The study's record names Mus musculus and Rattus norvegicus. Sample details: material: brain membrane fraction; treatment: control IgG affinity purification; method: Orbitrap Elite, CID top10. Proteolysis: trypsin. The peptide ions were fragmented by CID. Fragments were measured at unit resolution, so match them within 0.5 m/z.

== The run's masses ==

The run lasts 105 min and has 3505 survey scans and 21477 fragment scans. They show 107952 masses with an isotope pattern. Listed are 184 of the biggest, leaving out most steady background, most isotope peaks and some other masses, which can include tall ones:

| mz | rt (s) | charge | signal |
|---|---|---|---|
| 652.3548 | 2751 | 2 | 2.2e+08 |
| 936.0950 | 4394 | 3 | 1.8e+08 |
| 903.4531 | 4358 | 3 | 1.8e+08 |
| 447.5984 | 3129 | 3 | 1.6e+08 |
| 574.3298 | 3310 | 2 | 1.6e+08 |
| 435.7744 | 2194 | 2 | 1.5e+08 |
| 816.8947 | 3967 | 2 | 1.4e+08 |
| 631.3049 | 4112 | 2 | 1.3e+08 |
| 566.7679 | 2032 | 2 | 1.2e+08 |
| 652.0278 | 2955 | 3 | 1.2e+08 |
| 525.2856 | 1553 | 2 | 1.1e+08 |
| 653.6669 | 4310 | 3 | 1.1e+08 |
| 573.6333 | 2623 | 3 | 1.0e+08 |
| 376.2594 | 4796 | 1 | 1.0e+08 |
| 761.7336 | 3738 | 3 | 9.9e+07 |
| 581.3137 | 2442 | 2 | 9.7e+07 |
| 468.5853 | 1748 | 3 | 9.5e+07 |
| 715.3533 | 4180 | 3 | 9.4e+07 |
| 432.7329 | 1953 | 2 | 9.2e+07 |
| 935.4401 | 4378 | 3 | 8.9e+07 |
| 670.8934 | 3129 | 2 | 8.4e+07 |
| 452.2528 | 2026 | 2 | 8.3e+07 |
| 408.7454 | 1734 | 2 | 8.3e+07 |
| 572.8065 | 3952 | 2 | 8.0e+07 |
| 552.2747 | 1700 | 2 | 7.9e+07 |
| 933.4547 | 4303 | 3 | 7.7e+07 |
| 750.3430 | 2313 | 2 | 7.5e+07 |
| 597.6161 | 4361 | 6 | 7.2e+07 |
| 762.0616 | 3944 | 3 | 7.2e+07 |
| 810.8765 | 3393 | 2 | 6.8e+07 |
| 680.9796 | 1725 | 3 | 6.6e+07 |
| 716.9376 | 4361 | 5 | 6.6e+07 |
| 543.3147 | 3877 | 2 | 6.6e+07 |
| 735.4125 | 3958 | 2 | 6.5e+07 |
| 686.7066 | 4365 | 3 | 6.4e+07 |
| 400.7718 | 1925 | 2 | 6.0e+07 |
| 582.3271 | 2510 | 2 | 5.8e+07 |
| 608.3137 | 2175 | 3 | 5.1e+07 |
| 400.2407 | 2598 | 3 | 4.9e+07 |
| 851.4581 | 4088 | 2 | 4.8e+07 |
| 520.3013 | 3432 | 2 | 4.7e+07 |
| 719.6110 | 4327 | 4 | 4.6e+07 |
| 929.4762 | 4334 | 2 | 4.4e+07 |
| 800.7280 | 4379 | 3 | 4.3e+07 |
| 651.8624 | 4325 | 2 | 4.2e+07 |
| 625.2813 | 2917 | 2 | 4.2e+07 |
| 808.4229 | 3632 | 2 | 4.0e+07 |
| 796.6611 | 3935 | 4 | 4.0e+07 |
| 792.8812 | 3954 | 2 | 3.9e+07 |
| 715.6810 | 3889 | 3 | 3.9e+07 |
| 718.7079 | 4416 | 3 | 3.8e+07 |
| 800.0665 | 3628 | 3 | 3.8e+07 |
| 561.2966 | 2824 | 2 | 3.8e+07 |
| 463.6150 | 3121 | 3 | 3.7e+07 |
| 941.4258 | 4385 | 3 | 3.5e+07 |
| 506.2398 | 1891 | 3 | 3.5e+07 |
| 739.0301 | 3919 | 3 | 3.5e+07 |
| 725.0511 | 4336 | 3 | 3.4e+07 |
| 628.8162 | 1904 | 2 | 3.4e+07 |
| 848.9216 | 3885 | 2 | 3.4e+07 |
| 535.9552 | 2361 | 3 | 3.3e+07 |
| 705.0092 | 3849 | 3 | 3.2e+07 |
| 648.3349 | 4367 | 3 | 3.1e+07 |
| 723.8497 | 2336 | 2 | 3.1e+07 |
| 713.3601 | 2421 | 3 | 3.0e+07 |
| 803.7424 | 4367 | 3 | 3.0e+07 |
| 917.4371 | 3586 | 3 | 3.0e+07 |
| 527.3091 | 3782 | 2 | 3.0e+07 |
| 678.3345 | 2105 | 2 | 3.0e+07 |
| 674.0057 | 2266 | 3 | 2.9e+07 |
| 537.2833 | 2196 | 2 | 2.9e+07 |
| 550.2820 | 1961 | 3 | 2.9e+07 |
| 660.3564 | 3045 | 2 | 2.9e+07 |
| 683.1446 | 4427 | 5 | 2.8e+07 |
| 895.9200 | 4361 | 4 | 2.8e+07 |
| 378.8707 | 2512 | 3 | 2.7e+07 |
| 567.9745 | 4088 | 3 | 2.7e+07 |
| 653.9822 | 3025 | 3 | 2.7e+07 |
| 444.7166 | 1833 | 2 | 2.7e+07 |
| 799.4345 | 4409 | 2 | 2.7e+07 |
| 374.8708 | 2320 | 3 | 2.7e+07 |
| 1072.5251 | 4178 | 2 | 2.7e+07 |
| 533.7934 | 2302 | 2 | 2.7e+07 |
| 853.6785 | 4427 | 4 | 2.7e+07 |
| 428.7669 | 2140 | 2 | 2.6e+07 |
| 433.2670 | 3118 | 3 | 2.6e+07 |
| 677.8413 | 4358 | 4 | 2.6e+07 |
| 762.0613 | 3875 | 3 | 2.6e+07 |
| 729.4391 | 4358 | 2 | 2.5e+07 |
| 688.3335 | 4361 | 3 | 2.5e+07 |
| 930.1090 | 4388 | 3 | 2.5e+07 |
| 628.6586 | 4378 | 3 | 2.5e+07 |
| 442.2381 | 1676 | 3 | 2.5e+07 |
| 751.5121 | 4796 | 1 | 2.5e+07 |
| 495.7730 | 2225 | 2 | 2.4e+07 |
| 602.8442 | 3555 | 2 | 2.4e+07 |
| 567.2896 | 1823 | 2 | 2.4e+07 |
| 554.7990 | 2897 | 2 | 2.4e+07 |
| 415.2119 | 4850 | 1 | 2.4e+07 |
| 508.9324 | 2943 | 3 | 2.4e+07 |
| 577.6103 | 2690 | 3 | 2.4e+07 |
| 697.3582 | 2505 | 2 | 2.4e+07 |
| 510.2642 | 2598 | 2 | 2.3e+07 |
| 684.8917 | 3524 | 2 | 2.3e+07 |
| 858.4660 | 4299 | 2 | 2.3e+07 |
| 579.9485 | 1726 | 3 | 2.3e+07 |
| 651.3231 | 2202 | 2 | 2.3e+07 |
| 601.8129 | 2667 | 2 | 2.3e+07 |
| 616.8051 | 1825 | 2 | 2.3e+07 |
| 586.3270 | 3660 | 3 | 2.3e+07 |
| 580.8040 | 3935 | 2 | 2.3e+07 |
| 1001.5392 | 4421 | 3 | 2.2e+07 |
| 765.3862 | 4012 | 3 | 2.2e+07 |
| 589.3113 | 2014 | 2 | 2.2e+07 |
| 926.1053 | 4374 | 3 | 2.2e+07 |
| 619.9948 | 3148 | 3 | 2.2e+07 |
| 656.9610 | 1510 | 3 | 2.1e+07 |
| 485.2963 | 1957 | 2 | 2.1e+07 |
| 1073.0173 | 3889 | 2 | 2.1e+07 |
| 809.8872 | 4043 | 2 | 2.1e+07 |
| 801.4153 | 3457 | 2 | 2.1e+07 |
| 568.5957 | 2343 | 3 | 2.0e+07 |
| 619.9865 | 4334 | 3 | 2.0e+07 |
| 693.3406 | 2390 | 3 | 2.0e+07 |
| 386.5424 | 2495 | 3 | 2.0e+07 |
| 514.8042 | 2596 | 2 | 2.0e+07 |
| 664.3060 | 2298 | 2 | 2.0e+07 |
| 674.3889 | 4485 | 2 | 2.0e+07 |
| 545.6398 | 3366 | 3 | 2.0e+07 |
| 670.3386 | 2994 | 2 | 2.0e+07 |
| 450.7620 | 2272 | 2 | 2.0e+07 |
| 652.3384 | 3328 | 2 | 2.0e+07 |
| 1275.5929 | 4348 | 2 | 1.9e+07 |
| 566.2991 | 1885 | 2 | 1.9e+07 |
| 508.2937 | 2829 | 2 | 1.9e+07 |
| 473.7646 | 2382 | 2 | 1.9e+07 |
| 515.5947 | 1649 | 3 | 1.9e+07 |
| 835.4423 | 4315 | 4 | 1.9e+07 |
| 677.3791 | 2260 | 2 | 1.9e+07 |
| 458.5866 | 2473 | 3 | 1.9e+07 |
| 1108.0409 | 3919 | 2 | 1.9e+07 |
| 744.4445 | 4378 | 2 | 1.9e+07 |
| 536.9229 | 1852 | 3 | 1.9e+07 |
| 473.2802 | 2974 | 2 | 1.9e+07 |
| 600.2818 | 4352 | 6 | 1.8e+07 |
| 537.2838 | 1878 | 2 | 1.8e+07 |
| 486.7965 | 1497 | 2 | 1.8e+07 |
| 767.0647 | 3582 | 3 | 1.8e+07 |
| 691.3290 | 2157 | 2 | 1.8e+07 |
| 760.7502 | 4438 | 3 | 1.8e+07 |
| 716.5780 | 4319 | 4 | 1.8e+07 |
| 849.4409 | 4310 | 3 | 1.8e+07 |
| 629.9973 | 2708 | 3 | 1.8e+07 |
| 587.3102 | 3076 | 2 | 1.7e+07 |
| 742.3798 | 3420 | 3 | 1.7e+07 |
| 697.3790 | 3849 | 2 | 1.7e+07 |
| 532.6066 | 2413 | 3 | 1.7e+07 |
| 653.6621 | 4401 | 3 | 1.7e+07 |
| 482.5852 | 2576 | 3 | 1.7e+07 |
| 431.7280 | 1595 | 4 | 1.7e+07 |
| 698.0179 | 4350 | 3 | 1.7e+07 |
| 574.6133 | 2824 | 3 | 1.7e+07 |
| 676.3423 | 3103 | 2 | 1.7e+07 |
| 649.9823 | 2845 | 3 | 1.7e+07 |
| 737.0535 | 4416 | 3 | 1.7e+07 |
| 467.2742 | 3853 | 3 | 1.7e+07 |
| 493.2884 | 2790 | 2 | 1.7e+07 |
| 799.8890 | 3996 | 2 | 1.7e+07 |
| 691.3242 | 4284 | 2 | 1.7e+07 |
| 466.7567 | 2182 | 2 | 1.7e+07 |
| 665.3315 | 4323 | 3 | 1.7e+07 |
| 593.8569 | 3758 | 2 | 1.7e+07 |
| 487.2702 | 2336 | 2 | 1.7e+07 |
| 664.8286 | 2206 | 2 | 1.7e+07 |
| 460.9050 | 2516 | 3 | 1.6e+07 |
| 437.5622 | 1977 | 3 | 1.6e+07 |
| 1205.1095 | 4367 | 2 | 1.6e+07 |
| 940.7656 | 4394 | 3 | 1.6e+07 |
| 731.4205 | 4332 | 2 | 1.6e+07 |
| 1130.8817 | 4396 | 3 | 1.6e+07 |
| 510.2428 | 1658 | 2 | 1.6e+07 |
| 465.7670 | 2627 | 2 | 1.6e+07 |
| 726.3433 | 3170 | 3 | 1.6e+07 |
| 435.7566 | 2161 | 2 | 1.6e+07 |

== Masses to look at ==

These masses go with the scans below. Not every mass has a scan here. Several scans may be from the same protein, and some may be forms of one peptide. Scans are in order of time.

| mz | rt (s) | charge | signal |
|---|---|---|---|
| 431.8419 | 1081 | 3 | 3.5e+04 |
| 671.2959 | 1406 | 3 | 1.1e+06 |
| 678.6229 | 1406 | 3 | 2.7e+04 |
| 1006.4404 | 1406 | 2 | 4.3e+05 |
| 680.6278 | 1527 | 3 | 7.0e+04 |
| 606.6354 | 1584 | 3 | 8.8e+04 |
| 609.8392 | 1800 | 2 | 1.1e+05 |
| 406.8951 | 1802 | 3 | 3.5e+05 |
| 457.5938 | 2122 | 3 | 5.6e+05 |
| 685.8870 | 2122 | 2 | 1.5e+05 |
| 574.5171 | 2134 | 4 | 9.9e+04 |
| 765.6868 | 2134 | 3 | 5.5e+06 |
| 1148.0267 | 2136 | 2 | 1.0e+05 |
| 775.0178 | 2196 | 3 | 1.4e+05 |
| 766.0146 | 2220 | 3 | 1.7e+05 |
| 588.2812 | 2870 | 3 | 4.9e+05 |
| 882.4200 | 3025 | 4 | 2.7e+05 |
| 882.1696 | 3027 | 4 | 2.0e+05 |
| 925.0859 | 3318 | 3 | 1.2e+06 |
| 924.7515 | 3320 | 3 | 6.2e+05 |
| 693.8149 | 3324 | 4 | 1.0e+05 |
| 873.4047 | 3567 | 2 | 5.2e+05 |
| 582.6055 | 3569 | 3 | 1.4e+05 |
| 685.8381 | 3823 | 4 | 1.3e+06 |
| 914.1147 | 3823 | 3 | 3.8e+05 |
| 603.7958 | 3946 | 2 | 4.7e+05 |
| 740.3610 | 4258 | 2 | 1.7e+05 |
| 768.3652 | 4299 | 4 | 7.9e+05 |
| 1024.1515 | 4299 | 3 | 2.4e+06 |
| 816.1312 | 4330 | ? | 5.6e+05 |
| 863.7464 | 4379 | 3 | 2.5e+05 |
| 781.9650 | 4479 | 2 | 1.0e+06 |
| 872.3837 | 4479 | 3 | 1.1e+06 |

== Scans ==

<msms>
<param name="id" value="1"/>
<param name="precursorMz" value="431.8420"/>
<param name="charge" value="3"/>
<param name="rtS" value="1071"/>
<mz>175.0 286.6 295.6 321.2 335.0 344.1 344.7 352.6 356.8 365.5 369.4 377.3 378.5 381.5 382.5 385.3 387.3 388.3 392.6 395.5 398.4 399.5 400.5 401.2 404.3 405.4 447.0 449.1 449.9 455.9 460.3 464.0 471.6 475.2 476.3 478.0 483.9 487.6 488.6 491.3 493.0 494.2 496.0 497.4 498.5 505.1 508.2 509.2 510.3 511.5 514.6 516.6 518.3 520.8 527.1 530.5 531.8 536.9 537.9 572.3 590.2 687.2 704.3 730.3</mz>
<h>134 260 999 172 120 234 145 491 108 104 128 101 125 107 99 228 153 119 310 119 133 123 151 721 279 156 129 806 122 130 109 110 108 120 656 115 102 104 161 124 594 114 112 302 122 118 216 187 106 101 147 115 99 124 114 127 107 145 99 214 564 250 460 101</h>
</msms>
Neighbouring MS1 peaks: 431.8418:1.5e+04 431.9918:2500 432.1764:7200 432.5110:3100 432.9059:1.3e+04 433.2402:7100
Ranking: {"YHC(+57.02)ENPASC(+57.02)R": 0.98}
From: IQ motif and SEC7 domain-containing protein 3 (Iqsec3, Q3TES0, Mus musculus)
Peak annotations: 295.6 [y5²⁺ or b4²⁺], 401.2 [b6²⁺], 493.0 [y4], 590.2 [b4 or y5], 352.6 [b5²⁺ or y6²⁺], 704.3 [y6 or b5], 497.4 [y8²⁺], 175.0 [y1], 335.0 [y2], 494.2 [y4+i]

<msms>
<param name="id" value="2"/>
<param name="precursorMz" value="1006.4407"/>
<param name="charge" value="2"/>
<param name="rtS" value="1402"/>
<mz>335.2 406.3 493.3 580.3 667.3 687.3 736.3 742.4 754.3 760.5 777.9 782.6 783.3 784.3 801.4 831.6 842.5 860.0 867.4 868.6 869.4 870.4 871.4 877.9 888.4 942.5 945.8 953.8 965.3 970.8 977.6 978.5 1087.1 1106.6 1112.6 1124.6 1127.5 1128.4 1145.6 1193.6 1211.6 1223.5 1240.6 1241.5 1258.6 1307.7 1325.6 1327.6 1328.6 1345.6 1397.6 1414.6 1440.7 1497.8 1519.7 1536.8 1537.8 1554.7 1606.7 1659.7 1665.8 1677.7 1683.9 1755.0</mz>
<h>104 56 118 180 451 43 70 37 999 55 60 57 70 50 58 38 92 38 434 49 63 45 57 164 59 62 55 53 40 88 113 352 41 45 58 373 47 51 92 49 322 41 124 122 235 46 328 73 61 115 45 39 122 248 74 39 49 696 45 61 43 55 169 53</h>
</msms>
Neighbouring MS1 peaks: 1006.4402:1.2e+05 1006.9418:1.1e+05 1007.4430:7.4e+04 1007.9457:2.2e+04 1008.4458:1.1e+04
Ranking: {"GAEAEGGDNSEQLSSSSASTK": 0.99}
From: IQ motif and SEC7 domain-containing protein 3 (Iqsec3, Q3TES0, Mus musculus)
Peak annotations: 754.3 [y8], 1554.7 [y16], 667.3 [y7], 867.4 [y9], 1124.6 [y11], 1325.6 [y13], 1211.6 [y12], 1497.8 [y15], 1258.6 [b13], 580.3 [y6], 1683.9 [y17], 877.9 [y18²⁺], 1240.6 [b13-H2O], 1440.7 [y14], 493.3 [y5], 1345.6 [b14], 335.2 [y3], 1145.6 [b12], 842.5 [y17²⁺], 1519.7 [b16], 1327.6 [b14-H2O], 736.3 [y8-H2O], 783.3 [b9-H2O], 942.5 [y19²⁺], 1659.7 [b18-H2O], 777.9 [y16²⁺], 888.4 [b10], 801.4 [b9], 871.4 [b10-NH3], 406.3 [y4], 1677.7 [b18], 1128.4 [b12-NH3], 868.6 [y9+i], 1537.8 [y16-NH3], 1193.6 [y12-H2O], 1127.5 [b12-H2O], 1307.7 [y13-H2O], 1106.6 [y11-H2O], 1606.7 [b17], 687.3 [b8], 1665.8 [y17-H2O], 1536.8 [y16-H2O], 1414.6 [b15-H2O]

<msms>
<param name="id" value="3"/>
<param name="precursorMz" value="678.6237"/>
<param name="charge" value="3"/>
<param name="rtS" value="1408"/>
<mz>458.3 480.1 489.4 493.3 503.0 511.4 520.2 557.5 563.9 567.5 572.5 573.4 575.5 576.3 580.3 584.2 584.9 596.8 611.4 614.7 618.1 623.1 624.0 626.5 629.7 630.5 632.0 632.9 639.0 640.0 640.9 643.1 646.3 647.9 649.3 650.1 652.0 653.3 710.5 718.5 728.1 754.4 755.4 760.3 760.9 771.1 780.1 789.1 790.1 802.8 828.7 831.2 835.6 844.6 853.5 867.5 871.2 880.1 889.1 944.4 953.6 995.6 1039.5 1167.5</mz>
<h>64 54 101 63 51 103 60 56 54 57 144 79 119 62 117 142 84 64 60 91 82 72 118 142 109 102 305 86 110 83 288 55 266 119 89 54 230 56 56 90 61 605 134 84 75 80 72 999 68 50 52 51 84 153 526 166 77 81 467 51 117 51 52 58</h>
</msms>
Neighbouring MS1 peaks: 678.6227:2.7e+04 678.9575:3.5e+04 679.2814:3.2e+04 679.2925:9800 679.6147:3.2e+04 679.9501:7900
Against scan 2, this peptide measures about 21.98 Da heavier. Recurring here: scan 2's y5, y6, y8 and y9. Moved by the same mass, divided by the ion's charge: that scan's b12 to 1167.5, y16²⁺ to 789.1, y17²⁺ to 853.5, y18²⁺ to 889.1, y19²⁺ to 953.6.
Ranking: {"GAEAEGGDNSEQLSSSSASTK plus a sodium ion in place of a proton (+21.982 Da), site not determined": 0.90}
From: IQ motif and SEC7 domain-containing protein 3 (Iqsec3, Q3TES0, Mus musculus)
Peak annotations: 789.1 [y16²⁺], 754.4 [y8], 853.5 [y17²⁺], 889.1 [y18²⁺], 632.0 [b13-H2O²⁺], 640.9 [b13²⁺], 867.5 [y9], 584.2 [b12²⁺], 755.4 [y8+i], 953.6 [y19²⁺], 580.3 [y6], 511.4 [b11-H2O²⁺], 649.3 [y7-H2O], 760.3 [y15²⁺], 458.3 [b5], 493.3 [y5], 728.1 [b15²⁺], 520.2 [b11²⁺], 1167.5 [b12], 1039.5 [b11], 995.6 [y10]

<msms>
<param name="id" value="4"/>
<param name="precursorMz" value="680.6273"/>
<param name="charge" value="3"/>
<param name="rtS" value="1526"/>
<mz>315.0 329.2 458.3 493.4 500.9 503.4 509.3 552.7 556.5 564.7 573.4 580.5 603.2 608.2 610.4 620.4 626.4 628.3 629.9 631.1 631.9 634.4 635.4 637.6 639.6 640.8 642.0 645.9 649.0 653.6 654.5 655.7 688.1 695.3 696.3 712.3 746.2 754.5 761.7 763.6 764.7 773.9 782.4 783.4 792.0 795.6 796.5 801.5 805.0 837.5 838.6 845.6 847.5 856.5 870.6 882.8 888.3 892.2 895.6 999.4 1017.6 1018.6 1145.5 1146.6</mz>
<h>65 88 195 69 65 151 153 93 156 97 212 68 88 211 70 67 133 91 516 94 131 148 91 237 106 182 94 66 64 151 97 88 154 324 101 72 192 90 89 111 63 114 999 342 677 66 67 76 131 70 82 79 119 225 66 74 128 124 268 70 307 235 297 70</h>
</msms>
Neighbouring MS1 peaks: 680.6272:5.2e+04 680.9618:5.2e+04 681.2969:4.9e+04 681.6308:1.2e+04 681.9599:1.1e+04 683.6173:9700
Ranking: {"GAEAEGGDNSEQLSSS(+27.99)SASTK": 0.30, "GAEAEGGDNSEQLSSSSAST(+27.99)K": 0.25, "GAEAEGGDNSEQLSS(+27.99)SSASTK": 0.10, "GAEAEGGDNSEQLSSSS(+27.99)ASTK": 0.10}
The doubt is over which residue is modified.
From: IQ motif and SEC7 domain-containing protein 3 (Iqsec3, Q3TES0, Mus musculus), if the peptide is right
Peak annotations for the first candidate: 782.4 [y8], 792.0 [y16²⁺], 629.9 [b13²⁺], 783.4 [y8+i], 695.3 [y7], 1017.6 [b11], 1145.5 [b12], 895.6 [y9], 1018.6 [b11+i], 856.5 [y17²⁺], 573.4 [b12²⁺], 608.2 [y6], 458.3 [b5], 509.3 [b11²⁺], 888.3 [b10], 892.2 [y18²⁺], 763.6 [y15²⁺], 696.3 [y7+i], 329.2 [b4], 801.5 [b9], 999.4 [b11-H2O], 1146.6 [b12+i], 493.4 [y5], 620.4 [y12²⁺]

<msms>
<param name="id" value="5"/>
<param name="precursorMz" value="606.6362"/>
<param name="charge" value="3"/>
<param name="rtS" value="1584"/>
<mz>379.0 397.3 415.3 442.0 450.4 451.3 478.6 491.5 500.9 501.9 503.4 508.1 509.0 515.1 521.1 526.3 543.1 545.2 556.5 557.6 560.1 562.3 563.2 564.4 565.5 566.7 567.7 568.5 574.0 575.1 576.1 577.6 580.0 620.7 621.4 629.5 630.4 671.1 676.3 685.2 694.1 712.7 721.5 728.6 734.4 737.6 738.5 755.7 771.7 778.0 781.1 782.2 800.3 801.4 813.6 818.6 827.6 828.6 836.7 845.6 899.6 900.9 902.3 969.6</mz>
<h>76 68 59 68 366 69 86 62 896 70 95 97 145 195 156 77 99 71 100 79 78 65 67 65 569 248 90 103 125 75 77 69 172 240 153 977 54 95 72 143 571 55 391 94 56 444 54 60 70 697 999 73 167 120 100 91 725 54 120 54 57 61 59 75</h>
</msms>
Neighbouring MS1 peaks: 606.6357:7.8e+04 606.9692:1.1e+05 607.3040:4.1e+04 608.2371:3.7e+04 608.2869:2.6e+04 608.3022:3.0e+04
Ranking: {"QESSEQETPTRGELVK": 0.99}
From: Spectrin beta chain (Sptbn4, E9PX29, Mus musculus)
Peak annotations: 781.1 [y14²⁺], 629.5 [y11²⁺], 500.9 [y9²⁺], 827.6 [b15-H2O²⁺], 778.0 [b14-H2O²⁺], 694.1 [y12²⁺], 565.5 [y10²⁺], 737.6 [y13²⁺], 721.5 [b13-H2O²⁺], 450.4 [y8²⁺], 800.3 [b7-H2O], 521.1 [y14³⁺], 509.0 [b9²⁺], 836.7 [b15²⁺ or y15-H2O²⁺], 556.5 [y10-H2O²⁺], 543.1 [b5-H2O], 545.2 [y5], 899.6 [y8], 845.6 [y15²⁺]

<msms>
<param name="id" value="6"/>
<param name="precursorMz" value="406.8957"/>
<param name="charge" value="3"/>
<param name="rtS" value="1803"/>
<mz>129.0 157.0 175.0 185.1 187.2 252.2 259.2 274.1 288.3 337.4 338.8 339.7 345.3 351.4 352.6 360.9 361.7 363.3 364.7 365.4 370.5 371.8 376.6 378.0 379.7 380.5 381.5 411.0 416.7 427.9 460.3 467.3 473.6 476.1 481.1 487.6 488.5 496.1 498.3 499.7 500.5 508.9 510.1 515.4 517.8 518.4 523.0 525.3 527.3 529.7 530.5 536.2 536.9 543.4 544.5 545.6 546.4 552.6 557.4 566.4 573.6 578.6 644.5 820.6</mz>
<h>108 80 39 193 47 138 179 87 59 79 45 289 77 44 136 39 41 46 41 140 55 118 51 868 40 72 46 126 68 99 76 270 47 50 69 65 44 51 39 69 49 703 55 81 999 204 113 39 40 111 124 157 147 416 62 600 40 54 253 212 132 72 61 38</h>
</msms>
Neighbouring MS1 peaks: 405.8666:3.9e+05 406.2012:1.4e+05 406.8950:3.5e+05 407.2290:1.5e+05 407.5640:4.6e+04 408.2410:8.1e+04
Ranking: {"SPTLSTDTLRK": 0.98}
From: IQ motif and SEC7 domain-containing protein 3 (Iqsec3, Q3TES0, Mus musculus)
Peak annotations: 517.8 [y9²⁺], 378.0 [y10³⁺], 508.9 [y9-H2O²⁺], 467.3 [y8²⁺], 557.4 [y10-H2O²⁺], 566.4 [y10²⁺], 185.1 [b2], 259.2 [y4²⁺], 536.9 [b10²⁺], 411.0 [y7²⁺], 129.0 [y1-H2O], 157.0 [a2], 820.6 [y7]

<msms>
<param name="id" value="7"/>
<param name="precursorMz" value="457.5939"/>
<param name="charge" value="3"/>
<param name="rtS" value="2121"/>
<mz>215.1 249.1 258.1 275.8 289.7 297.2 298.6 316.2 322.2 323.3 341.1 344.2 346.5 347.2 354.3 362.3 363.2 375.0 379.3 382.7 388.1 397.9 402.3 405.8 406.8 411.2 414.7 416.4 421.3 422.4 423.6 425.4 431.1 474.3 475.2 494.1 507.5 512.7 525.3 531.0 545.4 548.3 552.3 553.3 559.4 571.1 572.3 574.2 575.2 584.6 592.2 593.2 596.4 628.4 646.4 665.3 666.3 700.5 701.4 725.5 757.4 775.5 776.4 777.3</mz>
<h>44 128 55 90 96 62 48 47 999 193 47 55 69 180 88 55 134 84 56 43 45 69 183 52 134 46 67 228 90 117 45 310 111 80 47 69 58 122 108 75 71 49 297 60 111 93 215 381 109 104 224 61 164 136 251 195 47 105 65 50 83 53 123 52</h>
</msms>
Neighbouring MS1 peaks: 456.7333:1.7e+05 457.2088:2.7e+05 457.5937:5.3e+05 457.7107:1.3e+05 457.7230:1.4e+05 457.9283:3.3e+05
Ranking: {"VRAPTAESLVAEK": 0.99}
From: IQ motif and SEC7 domain-containing protein 3 (Iqsec3, Q3TES0, Mus musculus)
Peak annotations: 646.4 [y6], 347.2 [y3], 596.4 [b6], 406.8 [b8²⁺], 363.2 [b7²⁺], 559.4 [y5], 525.3 [b5], 289.7 [b6-H2O²⁺], 354.3 [b7-H2O²⁺], 474.3 [y9²⁺], 258.1 [y2-H2O], 775.5 [y7], 725.5 [b7], 548.3 [b11²⁺]

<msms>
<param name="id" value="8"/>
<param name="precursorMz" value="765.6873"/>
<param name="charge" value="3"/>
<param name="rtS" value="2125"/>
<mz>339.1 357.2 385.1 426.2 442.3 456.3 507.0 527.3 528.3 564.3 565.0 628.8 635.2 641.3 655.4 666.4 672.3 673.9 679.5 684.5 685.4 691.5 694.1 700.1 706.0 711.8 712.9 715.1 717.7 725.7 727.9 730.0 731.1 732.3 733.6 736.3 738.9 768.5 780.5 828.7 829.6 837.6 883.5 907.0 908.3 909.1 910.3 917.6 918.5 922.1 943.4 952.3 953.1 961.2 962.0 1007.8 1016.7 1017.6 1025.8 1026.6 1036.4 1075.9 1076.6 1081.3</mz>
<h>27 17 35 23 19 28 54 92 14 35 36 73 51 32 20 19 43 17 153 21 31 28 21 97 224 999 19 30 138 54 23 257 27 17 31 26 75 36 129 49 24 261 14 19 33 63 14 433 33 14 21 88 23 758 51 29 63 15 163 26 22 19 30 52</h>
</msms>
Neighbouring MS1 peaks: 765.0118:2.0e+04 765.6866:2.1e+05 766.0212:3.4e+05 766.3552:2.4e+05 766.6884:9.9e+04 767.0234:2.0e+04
Ranking: {"GSTESC(+57.02)NTTTEDEDLKAAPLR": 0.99}
From: calcium/calmodulin-dependent protein kinase (Camk2g, A0A2I3BQP6, Mus musculus)
Peak annotations: 711.8 [y19-H2O³⁺], 961.2 [y17²⁺], 917.6 [y16²⁺], 837.6 [y15²⁺], 730.0 [y13²⁺], 1025.8 [y18²⁺], 679.5 [y12²⁺], 717.7 [y19³⁺], 780.5 [y14²⁺], 527.3 [y5], 952.3 [y17-H2O²⁺ or y17-NH3²⁺], 628.8 [y11²⁺], 768.5 [y7], 564.3 [y10²⁺], 456.3 [y4], 736.3 [b7], 528.3 [y5+i]

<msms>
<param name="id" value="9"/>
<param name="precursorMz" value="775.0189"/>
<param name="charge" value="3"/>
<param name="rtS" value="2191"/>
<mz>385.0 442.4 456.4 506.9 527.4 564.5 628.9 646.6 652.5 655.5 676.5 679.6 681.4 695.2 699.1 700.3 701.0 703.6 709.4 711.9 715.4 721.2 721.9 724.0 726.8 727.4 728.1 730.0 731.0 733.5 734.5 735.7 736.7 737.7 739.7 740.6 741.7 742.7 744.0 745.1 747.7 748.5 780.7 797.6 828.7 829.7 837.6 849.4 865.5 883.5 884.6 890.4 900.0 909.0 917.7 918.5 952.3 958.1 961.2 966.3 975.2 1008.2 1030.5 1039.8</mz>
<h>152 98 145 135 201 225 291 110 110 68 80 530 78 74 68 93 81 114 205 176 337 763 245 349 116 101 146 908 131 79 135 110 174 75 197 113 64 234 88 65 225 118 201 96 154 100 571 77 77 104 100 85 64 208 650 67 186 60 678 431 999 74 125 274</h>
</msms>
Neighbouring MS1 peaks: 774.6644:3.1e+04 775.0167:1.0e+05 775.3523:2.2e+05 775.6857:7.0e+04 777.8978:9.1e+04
Ranking: no reliable match

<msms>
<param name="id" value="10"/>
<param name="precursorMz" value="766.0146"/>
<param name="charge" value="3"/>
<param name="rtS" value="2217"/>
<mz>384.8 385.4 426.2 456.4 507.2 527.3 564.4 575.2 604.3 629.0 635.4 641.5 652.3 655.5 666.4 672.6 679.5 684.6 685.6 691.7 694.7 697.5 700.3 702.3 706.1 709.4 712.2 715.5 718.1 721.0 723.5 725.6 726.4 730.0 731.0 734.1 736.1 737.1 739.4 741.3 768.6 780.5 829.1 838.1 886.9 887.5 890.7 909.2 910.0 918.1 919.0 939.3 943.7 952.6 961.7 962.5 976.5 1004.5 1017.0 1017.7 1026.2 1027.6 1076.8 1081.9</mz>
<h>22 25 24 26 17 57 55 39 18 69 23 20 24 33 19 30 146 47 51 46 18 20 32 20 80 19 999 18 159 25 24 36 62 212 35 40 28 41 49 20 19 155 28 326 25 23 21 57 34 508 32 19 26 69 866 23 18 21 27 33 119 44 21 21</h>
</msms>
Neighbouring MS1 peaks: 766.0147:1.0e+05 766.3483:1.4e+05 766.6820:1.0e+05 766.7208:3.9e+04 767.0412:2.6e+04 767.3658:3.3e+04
Relative to scan 8, the neutral mass is about 0.98 Da heavier. Shared peaks include scan 8's y10²⁺, y12²⁺, y13²⁺, y14²⁺, y16²⁺, y17²⁺, y18²⁺ and y19³⁺.
Ranking: {"GSTESC(+57.02)N(+0.98)TTTEDEDLKAAPLR": 0.95}
From: calcium/calmodulin-dependent protein kinase (Camk2g, A0A2I3BQP6, Mus musculus)
Peak annotations: 961.7 [y17²⁺], 918.1 [y16²⁺], 838.1 [b8 or y15²⁺], 730.0 [y13²⁺], 718.1 [y19³⁺], 780.5 [y14²⁺], 679.5 [y12²⁺], 1026.2 [y18²⁺], 527.3 [y5], 564.4 [y10²⁺], 737.1 [b7]

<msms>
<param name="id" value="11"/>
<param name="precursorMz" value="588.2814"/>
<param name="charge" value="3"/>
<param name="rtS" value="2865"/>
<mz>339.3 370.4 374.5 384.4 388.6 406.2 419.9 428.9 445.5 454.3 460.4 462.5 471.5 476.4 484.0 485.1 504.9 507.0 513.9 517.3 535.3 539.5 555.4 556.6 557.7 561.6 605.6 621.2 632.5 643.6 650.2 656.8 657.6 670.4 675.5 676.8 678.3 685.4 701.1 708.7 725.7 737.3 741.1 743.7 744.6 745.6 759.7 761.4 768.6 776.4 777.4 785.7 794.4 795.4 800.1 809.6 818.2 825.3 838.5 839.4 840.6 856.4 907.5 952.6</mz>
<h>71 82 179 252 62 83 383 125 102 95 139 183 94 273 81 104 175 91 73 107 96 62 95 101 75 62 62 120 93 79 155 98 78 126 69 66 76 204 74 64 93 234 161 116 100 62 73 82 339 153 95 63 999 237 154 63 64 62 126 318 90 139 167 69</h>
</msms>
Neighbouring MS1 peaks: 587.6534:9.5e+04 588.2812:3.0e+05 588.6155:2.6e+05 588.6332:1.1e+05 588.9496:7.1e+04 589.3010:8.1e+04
Ranking: {"QVLHFC(+57.02)ALGSDEMQK": 0.99}
From: IQ motif and SEC7 domain-containing protein 3 (Iqsec3, Q3TES0, Mus musculus)
Peak annotations: 794.4 [y7], 419.9 [b7-H2O²⁺], 768.6 [y13²⁺], 476.4 [b8-H2O²⁺], 795.4 [y7+i], 737.3 [y6], 504.9 [b9-H2O²⁺], 907.5 [y8], 650.2 [y5], 856.4 [b7], 670.4 [b12-H2O²⁺], 428.9 [b7²⁺], 517.3 [y4-H2O], 535.3 [y4], 454.3 [y8²⁺], 406.2 [y3], 643.6 [y11²⁺], 513.9 [b9²⁺], 818.2 [y14²⁺], 388.6 [y7-H2O²⁺]

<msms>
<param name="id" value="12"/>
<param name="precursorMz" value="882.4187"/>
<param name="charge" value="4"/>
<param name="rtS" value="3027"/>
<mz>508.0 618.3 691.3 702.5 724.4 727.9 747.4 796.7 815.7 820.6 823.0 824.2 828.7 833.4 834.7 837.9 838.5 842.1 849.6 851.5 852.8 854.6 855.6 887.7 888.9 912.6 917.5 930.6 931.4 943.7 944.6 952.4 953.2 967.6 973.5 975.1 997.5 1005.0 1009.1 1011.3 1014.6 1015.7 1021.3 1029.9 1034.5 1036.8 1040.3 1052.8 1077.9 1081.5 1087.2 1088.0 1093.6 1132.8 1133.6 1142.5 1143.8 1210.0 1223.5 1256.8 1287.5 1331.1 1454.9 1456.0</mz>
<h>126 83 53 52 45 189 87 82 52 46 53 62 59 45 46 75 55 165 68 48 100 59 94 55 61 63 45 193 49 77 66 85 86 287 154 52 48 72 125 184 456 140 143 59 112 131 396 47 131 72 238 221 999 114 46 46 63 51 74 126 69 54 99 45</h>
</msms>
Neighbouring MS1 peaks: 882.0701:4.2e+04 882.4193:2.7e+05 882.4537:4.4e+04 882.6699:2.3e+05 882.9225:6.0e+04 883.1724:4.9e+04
Ranking: {"TM(+15.99)C(+57.02)SLQESGAYQLHQALHPSAGQPGLETEAAAR selected as M+1": 0.70, "TM(+15.99)C(+57.02)SLQESGAYQLHQ(+0.98)ALHPSAGQPGLETEAAAR": 0.15, "TM(+15.99)C(+57.02)SLQESGAYQ(+0.98)LHQALHPSAGQPGLETEAAAR": 0.10}
A deamidated peptide is hard to tell from a heavier isotope of the unmodified one.
From: IQ motif and SEC7 domain-containing protein 3 (Iqsec3, Q3TES0, Mus musculus)
Peak annotations for the first candidate: 1093.6 [y31³⁺], 1014.6 [y10], 1040.3 [y30³⁺], 930.6 [y27³⁺], 727.9 [y15²⁺], 1011.3 [y29³⁺], 973.5 [y28³⁺], 1021.3 [y20²⁺], 1015.7 [y10+i], 1036.8 [b18²⁺], 1077.9 [y21²⁺], 1256.8 [b23²⁺], 508.0 [y10²⁺], 1132.8 [y22-H2O²⁺], 852.8 [y17²⁺ or y25-H2O³⁺], 1454.9 [y15 or b27²⁺], 747.4 [y7], 952.4 [y19²⁺], 618.3 [y6], 796.7 [y16²⁺], 1081.5 [b10], 1287.5 [y25²⁺], 917.5 [y9]

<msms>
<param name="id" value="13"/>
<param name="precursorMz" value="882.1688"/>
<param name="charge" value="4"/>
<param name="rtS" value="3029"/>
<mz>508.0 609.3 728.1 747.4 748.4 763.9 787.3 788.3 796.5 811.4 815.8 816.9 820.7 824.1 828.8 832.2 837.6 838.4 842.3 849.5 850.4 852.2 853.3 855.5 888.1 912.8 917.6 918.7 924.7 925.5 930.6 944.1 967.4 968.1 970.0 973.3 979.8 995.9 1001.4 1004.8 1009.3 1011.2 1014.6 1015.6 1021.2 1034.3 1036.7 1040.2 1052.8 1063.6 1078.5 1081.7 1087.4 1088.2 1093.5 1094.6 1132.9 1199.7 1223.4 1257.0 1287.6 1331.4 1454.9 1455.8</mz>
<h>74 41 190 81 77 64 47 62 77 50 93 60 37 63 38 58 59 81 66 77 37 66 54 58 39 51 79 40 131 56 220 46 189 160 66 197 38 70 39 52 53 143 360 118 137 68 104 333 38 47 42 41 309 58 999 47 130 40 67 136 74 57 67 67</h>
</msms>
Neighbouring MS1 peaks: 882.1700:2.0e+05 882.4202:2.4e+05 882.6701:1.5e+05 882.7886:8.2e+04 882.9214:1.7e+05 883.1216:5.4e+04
Ranking: {"TM(+15.99)C(+57.02)SLQESGAYQLHQALHPSAGQPGLETEAAAR": 0.99}
From: IQ motif and SEC7 domain-containing protein 3 (Iqsec3, Q3TES0, Mus musculus)
Peak annotations: 1093.5 [y31³⁺], 1014.6 [y10], 1040.2 [y30³⁺], 1087.4 [y31-H2O³⁺], 930.6 [y27³⁺], 973.3 [y28³⁺], 728.1 [y15²⁺], 968.1 [b17²⁺], 1011.2 [y29³⁺], 1021.2 [y20²⁺], 1257.0 [b23²⁺], 924.7 [y27-H2O³⁺], 1132.9 [y22-H2O²⁺ or y22-NH3²⁺], 1015.6 [y10+i], 1036.7 [b18²⁺], 815.8 [y23³⁺], 838.4 [a7 or b23³⁺], 747.4 [y7], 917.6 [y9], 796.5 [y16²⁺], 1223.4 [y23²⁺], 609.3 [b5], 918.7 [y9+i], 1199.7 [y12]

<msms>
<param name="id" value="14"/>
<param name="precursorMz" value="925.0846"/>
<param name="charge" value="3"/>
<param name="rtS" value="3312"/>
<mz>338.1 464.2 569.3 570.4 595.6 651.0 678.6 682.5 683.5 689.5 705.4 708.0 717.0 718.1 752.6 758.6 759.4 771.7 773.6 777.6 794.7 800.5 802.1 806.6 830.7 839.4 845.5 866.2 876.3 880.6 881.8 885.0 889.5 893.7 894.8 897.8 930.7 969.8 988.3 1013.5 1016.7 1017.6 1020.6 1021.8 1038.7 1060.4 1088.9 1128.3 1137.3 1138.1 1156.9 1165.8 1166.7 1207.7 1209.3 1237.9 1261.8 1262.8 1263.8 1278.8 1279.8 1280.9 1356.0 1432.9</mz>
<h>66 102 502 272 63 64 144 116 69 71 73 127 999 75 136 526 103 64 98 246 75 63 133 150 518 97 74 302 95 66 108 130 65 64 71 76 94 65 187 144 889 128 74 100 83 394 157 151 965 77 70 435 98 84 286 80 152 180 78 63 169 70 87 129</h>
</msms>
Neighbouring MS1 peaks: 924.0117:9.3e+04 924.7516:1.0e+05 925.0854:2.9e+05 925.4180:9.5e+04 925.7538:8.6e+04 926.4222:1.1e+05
Ranking: {"EPESGPGSGDEAGGLPQGHSGTLMMAFR selected as M+1": 0.85}
From: IQ motif and SEC7 domain-containing protein 3 (Iqsec3, Q3TES0, Mus musculus)
Peak annotations: 717.0 [y13²⁺], 1137.3 [y23²⁺], 1016.7 [y20²⁺], 758.6 [y23³⁺], 830.7 [y16²⁺], 1165.8 [y24²⁺], 1060.4 [y21²⁺], 866.2 [y17²⁺], 1209.3 [y25²⁺], 777.6 [y24³⁺], 988.3 [y19²⁺], 1088.9 [y22²⁺], 806.6 [y25³⁺], 1013.5 [y9], 802.1 [y15²⁺], 1432.9 [y13], 881.8 [y27³⁺], 773.6 [y14²⁺], 930.7 [y18²⁺], 1207.7 [y11], 338.1 [b3-H2O], 880.6 [b19²⁺]

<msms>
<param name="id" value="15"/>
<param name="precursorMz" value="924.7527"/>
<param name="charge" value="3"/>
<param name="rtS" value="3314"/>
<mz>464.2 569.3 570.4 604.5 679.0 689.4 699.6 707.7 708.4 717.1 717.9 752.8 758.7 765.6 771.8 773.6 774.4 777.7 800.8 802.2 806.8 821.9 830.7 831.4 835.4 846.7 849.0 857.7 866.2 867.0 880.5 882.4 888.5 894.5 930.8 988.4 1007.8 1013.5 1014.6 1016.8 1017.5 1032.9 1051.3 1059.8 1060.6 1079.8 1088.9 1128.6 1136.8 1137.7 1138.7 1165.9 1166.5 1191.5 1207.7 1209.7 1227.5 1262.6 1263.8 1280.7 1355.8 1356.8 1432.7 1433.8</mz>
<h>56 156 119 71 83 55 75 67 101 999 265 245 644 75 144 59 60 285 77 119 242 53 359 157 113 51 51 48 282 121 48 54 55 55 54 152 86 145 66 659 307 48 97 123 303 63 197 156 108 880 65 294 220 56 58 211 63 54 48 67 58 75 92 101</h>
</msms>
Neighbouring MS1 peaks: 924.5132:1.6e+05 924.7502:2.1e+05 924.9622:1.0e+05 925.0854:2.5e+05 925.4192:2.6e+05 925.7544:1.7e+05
Ranking: {"EPESGPGSGDEAGGLPQGHSGTLMMAFR": 0.99}
From: IQ motif and SEC7 domain-containing protein 3 (Iqsec3, Q3TES0, Mus musculus)
Peak annotations: 717.1 [y13²⁺], 1016.8 [y20²⁺], 758.7 [y23³⁺], 830.7 [y16²⁺], 1165.9 [y24²⁺], 777.7 [y24³⁺], 866.2 [y17²⁺], 806.8 [y25³⁺], 1088.9 [y22²⁺], 569.3 [a6], 988.4 [y19²⁺], 1013.5 [y9], 1059.8 [b23²⁺ or y21²⁺], 802.2 [y15²⁺], 1433.8 [y13+i], 1432.7 [y13], 604.5 [y11²⁺], 1014.6 [y9+i], 1227.5 [b14], 774.4 [b17-H2O²⁺], 773.6 [y14²⁺], 1207.7 [y11], 930.8 [y18²⁺], 880.5 [b19²⁺]

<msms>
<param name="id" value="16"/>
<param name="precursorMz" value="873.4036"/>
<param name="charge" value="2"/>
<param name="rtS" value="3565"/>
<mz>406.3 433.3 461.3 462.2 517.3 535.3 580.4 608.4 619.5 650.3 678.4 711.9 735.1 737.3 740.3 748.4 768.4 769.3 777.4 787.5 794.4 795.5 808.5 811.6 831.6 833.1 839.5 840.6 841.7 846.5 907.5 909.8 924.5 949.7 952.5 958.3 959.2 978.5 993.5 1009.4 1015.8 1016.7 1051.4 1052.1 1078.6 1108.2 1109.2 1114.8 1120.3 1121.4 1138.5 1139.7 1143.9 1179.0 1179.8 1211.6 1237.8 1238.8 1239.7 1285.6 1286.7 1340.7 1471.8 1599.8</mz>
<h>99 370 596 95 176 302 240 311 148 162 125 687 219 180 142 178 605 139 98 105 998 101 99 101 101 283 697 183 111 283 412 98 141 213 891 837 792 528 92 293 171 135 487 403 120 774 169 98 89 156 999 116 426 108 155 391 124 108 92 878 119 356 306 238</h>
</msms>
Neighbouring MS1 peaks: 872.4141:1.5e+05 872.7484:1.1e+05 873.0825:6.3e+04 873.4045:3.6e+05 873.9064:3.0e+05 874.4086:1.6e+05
Compared with scan 11, this peptide measures about 17.03 Da lighter. Recurring here: scan 11's y3, y4, y5, y6, y7 and y8. Moved by the same mass: scan 11's b7 to 839.5.
Ranking: {"(-17.03)-QVLHFC(+57.02)ALGSDEMQK": 0.99}
From: IQ motif and SEC7 domain-containing protein 3 (Iqsec3, Q3TES0, Mus musculus)
Peak annotations: 1138.5 [y10], 794.4 [y7], 952.5 [b8], 1285.6 [y11], 839.5 [b7], 711.9 [y12²⁺], 768.4 [b6], 461.3 [b4], 978.5 [y9], 907.5 [y8], 1211.6 [b11], 433.3 [a4], 1340.7 [b12], 608.4 [b5], 1471.8 [b13], 535.3 [y4], 1009.4 [b9], 580.4 [a5], 1599.8 [b14], 840.6 [b7+i], 737.3 [y6], 517.3 [y4-H2O], 650.3 [y5], 740.3 [a6], 924.5 [a8], 769.3 [b6+i], 1078.6 [b10-H2O], 1286.7 [y11+i], 1139.7 [y10+i], 795.5 [y7+i], 406.3 [y3], 462.2 [b4+i]

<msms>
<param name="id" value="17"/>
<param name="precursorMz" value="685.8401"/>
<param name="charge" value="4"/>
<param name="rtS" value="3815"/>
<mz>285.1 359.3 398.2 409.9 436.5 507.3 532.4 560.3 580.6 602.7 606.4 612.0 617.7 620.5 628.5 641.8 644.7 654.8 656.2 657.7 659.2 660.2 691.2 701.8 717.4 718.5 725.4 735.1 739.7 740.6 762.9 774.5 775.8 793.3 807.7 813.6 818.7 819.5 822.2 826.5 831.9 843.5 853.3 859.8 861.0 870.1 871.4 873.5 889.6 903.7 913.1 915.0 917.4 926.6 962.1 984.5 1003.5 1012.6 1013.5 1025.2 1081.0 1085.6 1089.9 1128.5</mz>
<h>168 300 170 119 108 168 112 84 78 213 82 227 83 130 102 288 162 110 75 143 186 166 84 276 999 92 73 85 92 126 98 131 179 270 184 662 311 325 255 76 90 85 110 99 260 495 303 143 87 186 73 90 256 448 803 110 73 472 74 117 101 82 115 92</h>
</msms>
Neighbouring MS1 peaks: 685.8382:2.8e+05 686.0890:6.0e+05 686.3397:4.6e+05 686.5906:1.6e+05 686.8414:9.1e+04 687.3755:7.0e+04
Ranking: {"FHLFENEYYSHGITLATPLSGSEK": 0.99}
From: IQ motif and SEC7 domain-containing protein 3 (Iqsec3, Q3TES0, Mus musculus)
Peak annotations: 717.4 [y7], 962.1 [b16²⁺], 870.1 [b14²⁺], 1012.6 [b17²⁺], 926.6 [b15²⁺], 819.5 [b13²⁺ or y22³⁺], 818.7 [y8], 359.3 [y7²⁺], 861.0 [b14-H2O²⁺], 917.4 [b7], 398.2 [b3], 285.1 [b2], 507.3 [y5], 620.5 [y6], 409.9 [y8²⁺], 984.5 [y10-H2O], 762.9 [b12²⁺], 718.5 [y7+i], 889.6 [y9], 1085.6 [y11-H2O], 580.6 [b14³⁺], 656.2 [b5-H2O], 725.4 [b11-H2O²⁺], 1003.5 [b17-H2O²⁺]

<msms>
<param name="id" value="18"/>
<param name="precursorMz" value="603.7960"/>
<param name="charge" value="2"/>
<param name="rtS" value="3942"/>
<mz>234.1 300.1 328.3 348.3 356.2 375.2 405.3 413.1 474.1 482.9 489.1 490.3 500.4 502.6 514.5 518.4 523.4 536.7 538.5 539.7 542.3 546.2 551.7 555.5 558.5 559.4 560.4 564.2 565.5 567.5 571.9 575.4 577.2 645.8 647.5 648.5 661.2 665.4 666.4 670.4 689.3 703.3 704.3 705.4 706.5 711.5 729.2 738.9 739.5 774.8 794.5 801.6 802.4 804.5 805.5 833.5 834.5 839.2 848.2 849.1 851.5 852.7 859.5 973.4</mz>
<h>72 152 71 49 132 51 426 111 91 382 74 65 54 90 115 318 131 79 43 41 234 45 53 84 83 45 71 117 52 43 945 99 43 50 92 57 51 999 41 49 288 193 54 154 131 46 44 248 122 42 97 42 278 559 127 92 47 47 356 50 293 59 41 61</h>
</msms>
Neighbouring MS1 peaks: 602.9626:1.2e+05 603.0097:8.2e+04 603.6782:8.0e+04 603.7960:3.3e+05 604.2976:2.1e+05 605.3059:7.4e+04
Ranking: {"(-17.03)-QMIGEFLGNSK": 0.99}
From: IQ motif and SEC7 domain-containing protein 3 (Iqsec3, Q3TES0, Mus musculus)
Peak annotations: 665.4 [y6], 405.3 [y4], 482.9 [y9²⁺], 518.4 [y5], 851.5 [y8], 689.3 [b6], 802.4 [b7], 542.3 [b5], 356.2 [b3], 413.1 [b4], 794.5 [y7], 833.5 [y8-H2O], 647.5 [y6-H2O], 234.1 [y2], 328.3 [a3], 973.4 [b9], 500.4 [y5-H2O], 348.3 [y3], 859.5 [b8], 666.4 [y6+i]

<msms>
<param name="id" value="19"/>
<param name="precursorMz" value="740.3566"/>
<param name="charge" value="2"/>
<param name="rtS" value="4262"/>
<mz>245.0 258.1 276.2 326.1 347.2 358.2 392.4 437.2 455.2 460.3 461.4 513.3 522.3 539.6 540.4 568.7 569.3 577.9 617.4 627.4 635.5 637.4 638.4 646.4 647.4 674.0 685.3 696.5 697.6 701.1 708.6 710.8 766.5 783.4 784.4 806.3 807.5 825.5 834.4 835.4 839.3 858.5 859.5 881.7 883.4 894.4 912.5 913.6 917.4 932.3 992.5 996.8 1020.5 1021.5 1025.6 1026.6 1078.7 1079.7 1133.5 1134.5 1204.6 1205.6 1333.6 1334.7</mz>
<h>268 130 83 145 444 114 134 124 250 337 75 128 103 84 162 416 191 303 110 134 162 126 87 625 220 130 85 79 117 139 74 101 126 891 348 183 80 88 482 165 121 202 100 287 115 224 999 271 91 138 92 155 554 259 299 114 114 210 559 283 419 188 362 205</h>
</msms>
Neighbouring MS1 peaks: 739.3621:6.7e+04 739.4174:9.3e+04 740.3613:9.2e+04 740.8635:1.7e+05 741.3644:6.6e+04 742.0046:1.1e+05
Ranking: {"(-17.03)-QVDELEHWIAEK": 0.90}
From: Spectrin beta chain (Sptbn4, E9PX29, Mus musculus)
Peak annotations: 912.5 [y7], 783.4 [y6], 646.4 [y5], 1133.5 [b9], 1020.5 [b8], 834.4 [b7], 347.2 [y3], 1204.6 [b10], 1333.6 [b11], 784.4 [y6+i], 460.3 [y4], 577.9 [y9²⁺], 1025.6 [y8], 1134.5 [b9+i], 913.6 [y7+i], 1021.5 [b8+i], 455.2 [b4], 647.4 [y5+i], 1334.7 [b11+i], 1205.6 [b10+i], 835.4 [b7+i], 635.5 [y10²⁺], 326.1 [b3], 392.4 [y6²⁺], 513.3 [y8²⁺], 437.2 [b4-H2O], 1026.6 [y8+i], 992.5 [a8], 276.2 [y2], 461.4 [y4+i]

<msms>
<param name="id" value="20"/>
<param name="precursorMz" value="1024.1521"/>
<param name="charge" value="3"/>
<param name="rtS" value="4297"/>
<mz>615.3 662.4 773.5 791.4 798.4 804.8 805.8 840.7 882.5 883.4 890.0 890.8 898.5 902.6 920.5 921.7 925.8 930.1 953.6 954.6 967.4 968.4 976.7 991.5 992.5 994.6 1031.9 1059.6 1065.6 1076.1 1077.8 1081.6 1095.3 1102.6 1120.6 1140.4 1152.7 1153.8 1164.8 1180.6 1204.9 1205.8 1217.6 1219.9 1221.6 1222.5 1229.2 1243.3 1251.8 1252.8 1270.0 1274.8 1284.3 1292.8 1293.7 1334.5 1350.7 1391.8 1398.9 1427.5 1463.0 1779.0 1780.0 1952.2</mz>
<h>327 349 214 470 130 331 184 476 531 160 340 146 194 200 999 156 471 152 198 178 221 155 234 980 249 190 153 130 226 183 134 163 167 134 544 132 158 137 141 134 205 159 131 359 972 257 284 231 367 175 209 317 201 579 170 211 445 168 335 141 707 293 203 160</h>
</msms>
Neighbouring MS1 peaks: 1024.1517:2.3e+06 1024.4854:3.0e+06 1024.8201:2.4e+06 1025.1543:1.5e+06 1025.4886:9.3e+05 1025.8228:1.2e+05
Ranking: {"AQSAQEPAVAQAVVEEAVATEAEEEEEGAK": 0.99}
From: IQ motif and SEC7 domain-containing protein 3 (Iqsec3, Q3TES0, Mus musculus)
Peak annotations: 920.5 [y8], 991.5 [y9], 1221.6 [y11], 1463.0 [b29²⁺], 1292.8 [y12], 1120.6 [y10], 882.5 [b9], 840.7 [b17²⁺], 925.8 [b19²⁺], 791.4 [y7], 1350.7 [b14], 1251.8 [b13], 662.4 [y6], 890.0 [b18²⁺], 1398.9 [b27²⁺], 804.8 [b16²⁺], 615.3 [b6], 1779.0 [b18], 1222.5 [y11+i], 992.5 [y9+i], 967.4 [b20-H2O²⁺], 773.5 [y7-H2O], 1334.5 [b26²⁺], 1270.0 [b25²⁺], 1780.0 [b18+i], 1284.3 [y25-H2O²⁺], 953.6 [b10], 1076.1 [b22²⁺], 1252.8 [b13+i], 1293.7 [y12+i], 1391.8 [y13], 1095.3 [y21²⁺], 1081.6 [b11], 883.4 [b9+i], 1152.7 [b12], 921.7 [y8+i], 1031.9 [b21-H2O²⁺], 1427.5 [b28²⁺ or y28-H2O²⁺], 1153.8 [b12+i], 1102.6 [y10-H2O], 1059.6 [y20²⁺]

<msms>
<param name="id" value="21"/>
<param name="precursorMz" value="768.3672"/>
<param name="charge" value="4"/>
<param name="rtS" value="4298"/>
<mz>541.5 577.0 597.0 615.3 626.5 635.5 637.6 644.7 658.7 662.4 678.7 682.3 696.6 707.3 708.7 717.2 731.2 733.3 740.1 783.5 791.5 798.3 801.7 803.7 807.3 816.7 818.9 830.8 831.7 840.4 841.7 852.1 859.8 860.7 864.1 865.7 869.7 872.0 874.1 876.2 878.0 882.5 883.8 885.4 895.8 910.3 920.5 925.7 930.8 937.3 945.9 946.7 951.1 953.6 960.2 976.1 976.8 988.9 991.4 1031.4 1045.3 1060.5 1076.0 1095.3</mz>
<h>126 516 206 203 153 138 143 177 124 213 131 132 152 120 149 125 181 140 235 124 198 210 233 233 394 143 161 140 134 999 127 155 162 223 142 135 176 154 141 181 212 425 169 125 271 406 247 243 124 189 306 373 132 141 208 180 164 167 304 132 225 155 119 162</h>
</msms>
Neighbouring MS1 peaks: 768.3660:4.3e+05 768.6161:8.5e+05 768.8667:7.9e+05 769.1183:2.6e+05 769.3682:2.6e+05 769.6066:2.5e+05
The same neutral mass as scan 20, in a different charge state and at about the same time. The peaks in common include that scan's b6, b9, b17²⁺, b19²⁺, y6, y8, y9 and y21²⁺.
Ranking: {"AQSAQEPAVAQAVVEEAVATEAEEEEEGAK": 0.90}
From: IQ motif and SEC7 domain-containing protein 3 (Iqsec3, Q3TES0, Mus musculus)
Peak annotations: 840.4 [b17²⁺], 577.0 [b12²⁺], 882.5 [b9], 910.3 [y17²⁺], 991.4 [y9], 920.5 [y8], 925.7 [b19²⁺], 662.4 [y6], 960.2 [y18²⁺], 615.3 [b6], 976.1 [b20²⁺], 1095.3 [y21²⁺], 783.5 [b8]

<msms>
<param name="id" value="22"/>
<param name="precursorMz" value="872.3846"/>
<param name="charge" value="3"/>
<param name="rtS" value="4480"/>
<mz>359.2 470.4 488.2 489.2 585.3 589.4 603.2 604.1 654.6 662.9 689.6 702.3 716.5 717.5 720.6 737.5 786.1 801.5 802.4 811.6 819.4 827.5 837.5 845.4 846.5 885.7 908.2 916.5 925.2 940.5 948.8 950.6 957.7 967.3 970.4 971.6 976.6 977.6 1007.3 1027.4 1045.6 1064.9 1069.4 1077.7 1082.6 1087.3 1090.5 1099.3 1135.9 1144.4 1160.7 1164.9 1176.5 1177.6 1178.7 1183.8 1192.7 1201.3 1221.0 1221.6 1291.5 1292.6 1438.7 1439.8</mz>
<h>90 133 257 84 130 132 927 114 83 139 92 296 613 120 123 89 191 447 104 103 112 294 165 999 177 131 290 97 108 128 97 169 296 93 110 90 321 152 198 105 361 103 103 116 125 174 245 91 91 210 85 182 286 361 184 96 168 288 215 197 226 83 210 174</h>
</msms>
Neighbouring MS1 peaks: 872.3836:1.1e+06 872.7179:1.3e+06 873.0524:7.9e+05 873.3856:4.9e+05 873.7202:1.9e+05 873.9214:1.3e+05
Ranking: {"DVLDC(+57.02)VVDEMDFSNMELDEALR": 0.99}
From: IQ motif and SEC7 domain-containing protein 3 (Iqsec3, Q3TES0, Mus musculus)
Peak annotations: 845.4 [y7], 603.2 [y5 or b5], 716.5 [y6], 801.5 [b7], 1045.6 [b9], 1177.6 [y10], 976.6 [y8], 957.7 [y16²⁺], 702.3 [b6], 827.5 [y7-H2O], 908.2 [y15²⁺], 1201.3 [y20²⁺], 1176.5 [b10], 488.2 [y4], 1090.5 [y9], 1291.5 [b11], 1221.0 [b21²⁺], 1144.4 [y19²⁺], 1438.7 [b12], 1007.3 [y17²⁺ or b17²⁺], 786.1 [y13²⁺], 1178.7 [y10+i], 1164.9 [b20²⁺], 846.5 [y7+i], 1087.3 [y18²⁺], 950.6 [b16²⁺], 977.6 [y8+i], 662.9 [y11²⁺], 470.4 [y4-H2O], 885.7 [b15²⁺], 585.3 [y5-H2O or b5-H2O], 720.6 [y12²⁺], 717.5 [y6+i], 1027.4 [b9-H2O], 802.4 [b7+i], 916.5 [b8], 359.2 [y3], 489.2 [y4+i], 1292.6 [b11+i]

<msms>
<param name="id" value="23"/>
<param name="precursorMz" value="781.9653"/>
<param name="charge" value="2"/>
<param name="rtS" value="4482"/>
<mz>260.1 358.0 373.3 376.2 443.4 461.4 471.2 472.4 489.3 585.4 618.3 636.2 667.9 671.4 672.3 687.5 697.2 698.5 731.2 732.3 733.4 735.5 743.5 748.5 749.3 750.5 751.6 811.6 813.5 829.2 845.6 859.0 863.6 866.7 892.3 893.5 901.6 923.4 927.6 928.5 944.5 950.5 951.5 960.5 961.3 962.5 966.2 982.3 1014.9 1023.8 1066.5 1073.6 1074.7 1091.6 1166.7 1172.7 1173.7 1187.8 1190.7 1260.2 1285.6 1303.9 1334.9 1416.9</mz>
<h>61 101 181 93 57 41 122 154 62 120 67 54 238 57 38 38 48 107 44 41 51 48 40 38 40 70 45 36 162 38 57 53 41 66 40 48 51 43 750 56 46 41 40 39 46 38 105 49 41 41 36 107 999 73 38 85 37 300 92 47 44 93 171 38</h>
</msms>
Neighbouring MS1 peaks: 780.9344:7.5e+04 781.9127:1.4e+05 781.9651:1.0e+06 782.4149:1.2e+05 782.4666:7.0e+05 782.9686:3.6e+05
Ranking: {"EVFLFNDLLVILK": 0.99}
From: IQ motif and SEC7 domain-containing protein 3 (Iqsec3, Q3TES0, Mus musculus)
Peak annotations: 1074.7 [y9], 927.6 [y8], 1187.8 [y10], 667.9 [y11²⁺], 373.3 [y3], 1334.9 [y11], 813.5 [y7], 472.4 [y4], 471.2 [b4-H2O], 585.4 [y5], 698.5 [y6], 1073.6 [b9-H2O], 358.0 [b3-H2O], 376.2 [b3], 1303.9 [b11], 1190.7 [b10], 1172.7 [b10-H2O], 1091.6 [b9], 750.5 [b6], 618.3 [b5-H2O], 489.3 [b4], 260.1 [y2], 928.5 [y8+i], 636.2 [b5], 733.4 [b6-NH3], 1285.6 [b11-H2O], 950.5 [a8], 461.4 [a4], 960.5 [b8-H2O]

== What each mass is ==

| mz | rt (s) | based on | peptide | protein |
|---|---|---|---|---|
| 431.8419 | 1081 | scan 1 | YHC(+57.02)ENPASC(+57.02)R | Iqsec3 |
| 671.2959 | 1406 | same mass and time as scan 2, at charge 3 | GAEAEGGDNSEQLSSSSASTK | Iqsec3 |
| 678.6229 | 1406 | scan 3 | GAEAEGGDNSEQLSSSSASTK, carrying a sodium ion in place of a proton (+21.982 Da) at an undetermined site | Iqsec3 |
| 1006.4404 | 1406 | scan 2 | GAEAEGGDNSEQLSSSSASTK | Iqsec3 |
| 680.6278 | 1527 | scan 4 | GAEAEGGDNSEQLSSS(+27.99)SASTK (only a guess) | Iqsec3, if the peptide is right |
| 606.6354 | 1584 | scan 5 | QESSEQETPTRGELVK | Sptbn4 |
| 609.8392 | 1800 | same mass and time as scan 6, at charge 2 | SPTLSTDTLRK | Iqsec3 |
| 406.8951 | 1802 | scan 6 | SPTLSTDTLRK | Iqsec3 |
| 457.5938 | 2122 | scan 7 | VRAPTAESLVAEK | Iqsec3 |
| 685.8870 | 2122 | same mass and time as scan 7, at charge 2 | VRAPTAESLVAEK | Iqsec3 |
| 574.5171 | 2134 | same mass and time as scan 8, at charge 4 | GSTESC(+57.02)NTTTEDEDLKAAPLR | Camk2g |
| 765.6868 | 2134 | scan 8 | GSTESC(+57.02)NTTTEDEDLKAAPLR | Camk2g |
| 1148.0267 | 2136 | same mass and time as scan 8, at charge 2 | GSTESC(+57.02)NTTTEDEDLKAAPLR | Camk2g |
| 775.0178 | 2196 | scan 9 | unassigned | - |
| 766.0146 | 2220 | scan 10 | GSTESC(+57.02)N(+0.98)TTTEDEDLKAAPLR | Camk2g |
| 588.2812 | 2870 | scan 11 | QVLHFC(+57.02)ALGSDEMQK | Iqsec3 |
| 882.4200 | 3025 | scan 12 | TM(+15.99)C(+57.02)SLQESGAYQLHQALHPSAGQPGLETEAAAR selected as M+1 (uncertain) | Iqsec3 |
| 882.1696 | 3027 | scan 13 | TM(+15.99)C(+57.02)SLQESGAYQLHQALHPSAGQPGLETEAAAR | Iqsec3 |
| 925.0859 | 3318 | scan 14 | EPESGPGSGDEAGGLPQGHSGTLMMAFR selected as M+1 | Iqsec3 |
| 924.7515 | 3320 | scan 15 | EPESGPGSGDEAGGLPQGHSGTLMMAFR | Iqsec3 |
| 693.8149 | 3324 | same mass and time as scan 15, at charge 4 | EPESGPGSGDEAGGLPQGHSGTLMMAFR | Iqsec3 |
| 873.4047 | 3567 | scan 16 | (-17.03)-QVLHFC(+57.02)ALGSDEMQK | Iqsec3 |
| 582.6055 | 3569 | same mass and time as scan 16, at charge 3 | (-17.03)-QVLHFC(+57.02)ALGSDEMQK | Iqsec3 |
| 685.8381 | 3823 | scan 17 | FHLFENEYYSHGITLATPLSGSEK | Iqsec3 |
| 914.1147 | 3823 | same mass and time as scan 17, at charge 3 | FHLFENEYYSHGITLATPLSGSEK | Iqsec3 |
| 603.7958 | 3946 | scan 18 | (-17.03)-QMIGEFLGNSK | Iqsec3 |
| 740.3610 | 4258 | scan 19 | (-17.03)-QVDELEHWIAEK | Sptbn4 |
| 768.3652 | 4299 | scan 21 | AQSAQEPAVAQAVVEEAVATEAEEEEEGAK | Iqsec3 |
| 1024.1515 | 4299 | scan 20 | AQSAQEPAVAQAVVEEAVATEAEEEEEGAK | Iqsec3 |
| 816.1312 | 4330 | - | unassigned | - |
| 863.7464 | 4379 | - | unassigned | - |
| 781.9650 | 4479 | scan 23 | EVFLFNDLLVILK | Iqsec3 |
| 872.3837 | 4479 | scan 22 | DVLDC(+57.02)VVDEMDFSNMELDEALR | Iqsec3 |

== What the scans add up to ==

- Scans 1, 2, 3, 6, 7, 11, 12, 13, 14, 15, 16, 17, 18, 20, 21, 22 and 23: 12 peptides of IQ motif and SEC7 domain-containing protein 3 (Iqsec3, Q3TES0, Mus musculus). These scans cover residues 353-365, 421-481, 555-584, 589-609, 636-656, 703-713, 719-740, 898-910, 934-957 and 959-973 of its 1195 residues. Scan 4 may belong here too.
- Scans 5 and 19: 2 peptides of Spectrin beta chain (Sptbn4, E9PX29, Mus musculus). These scans cover residues 1731-1742 and 2299-2314 of its 2561 residues.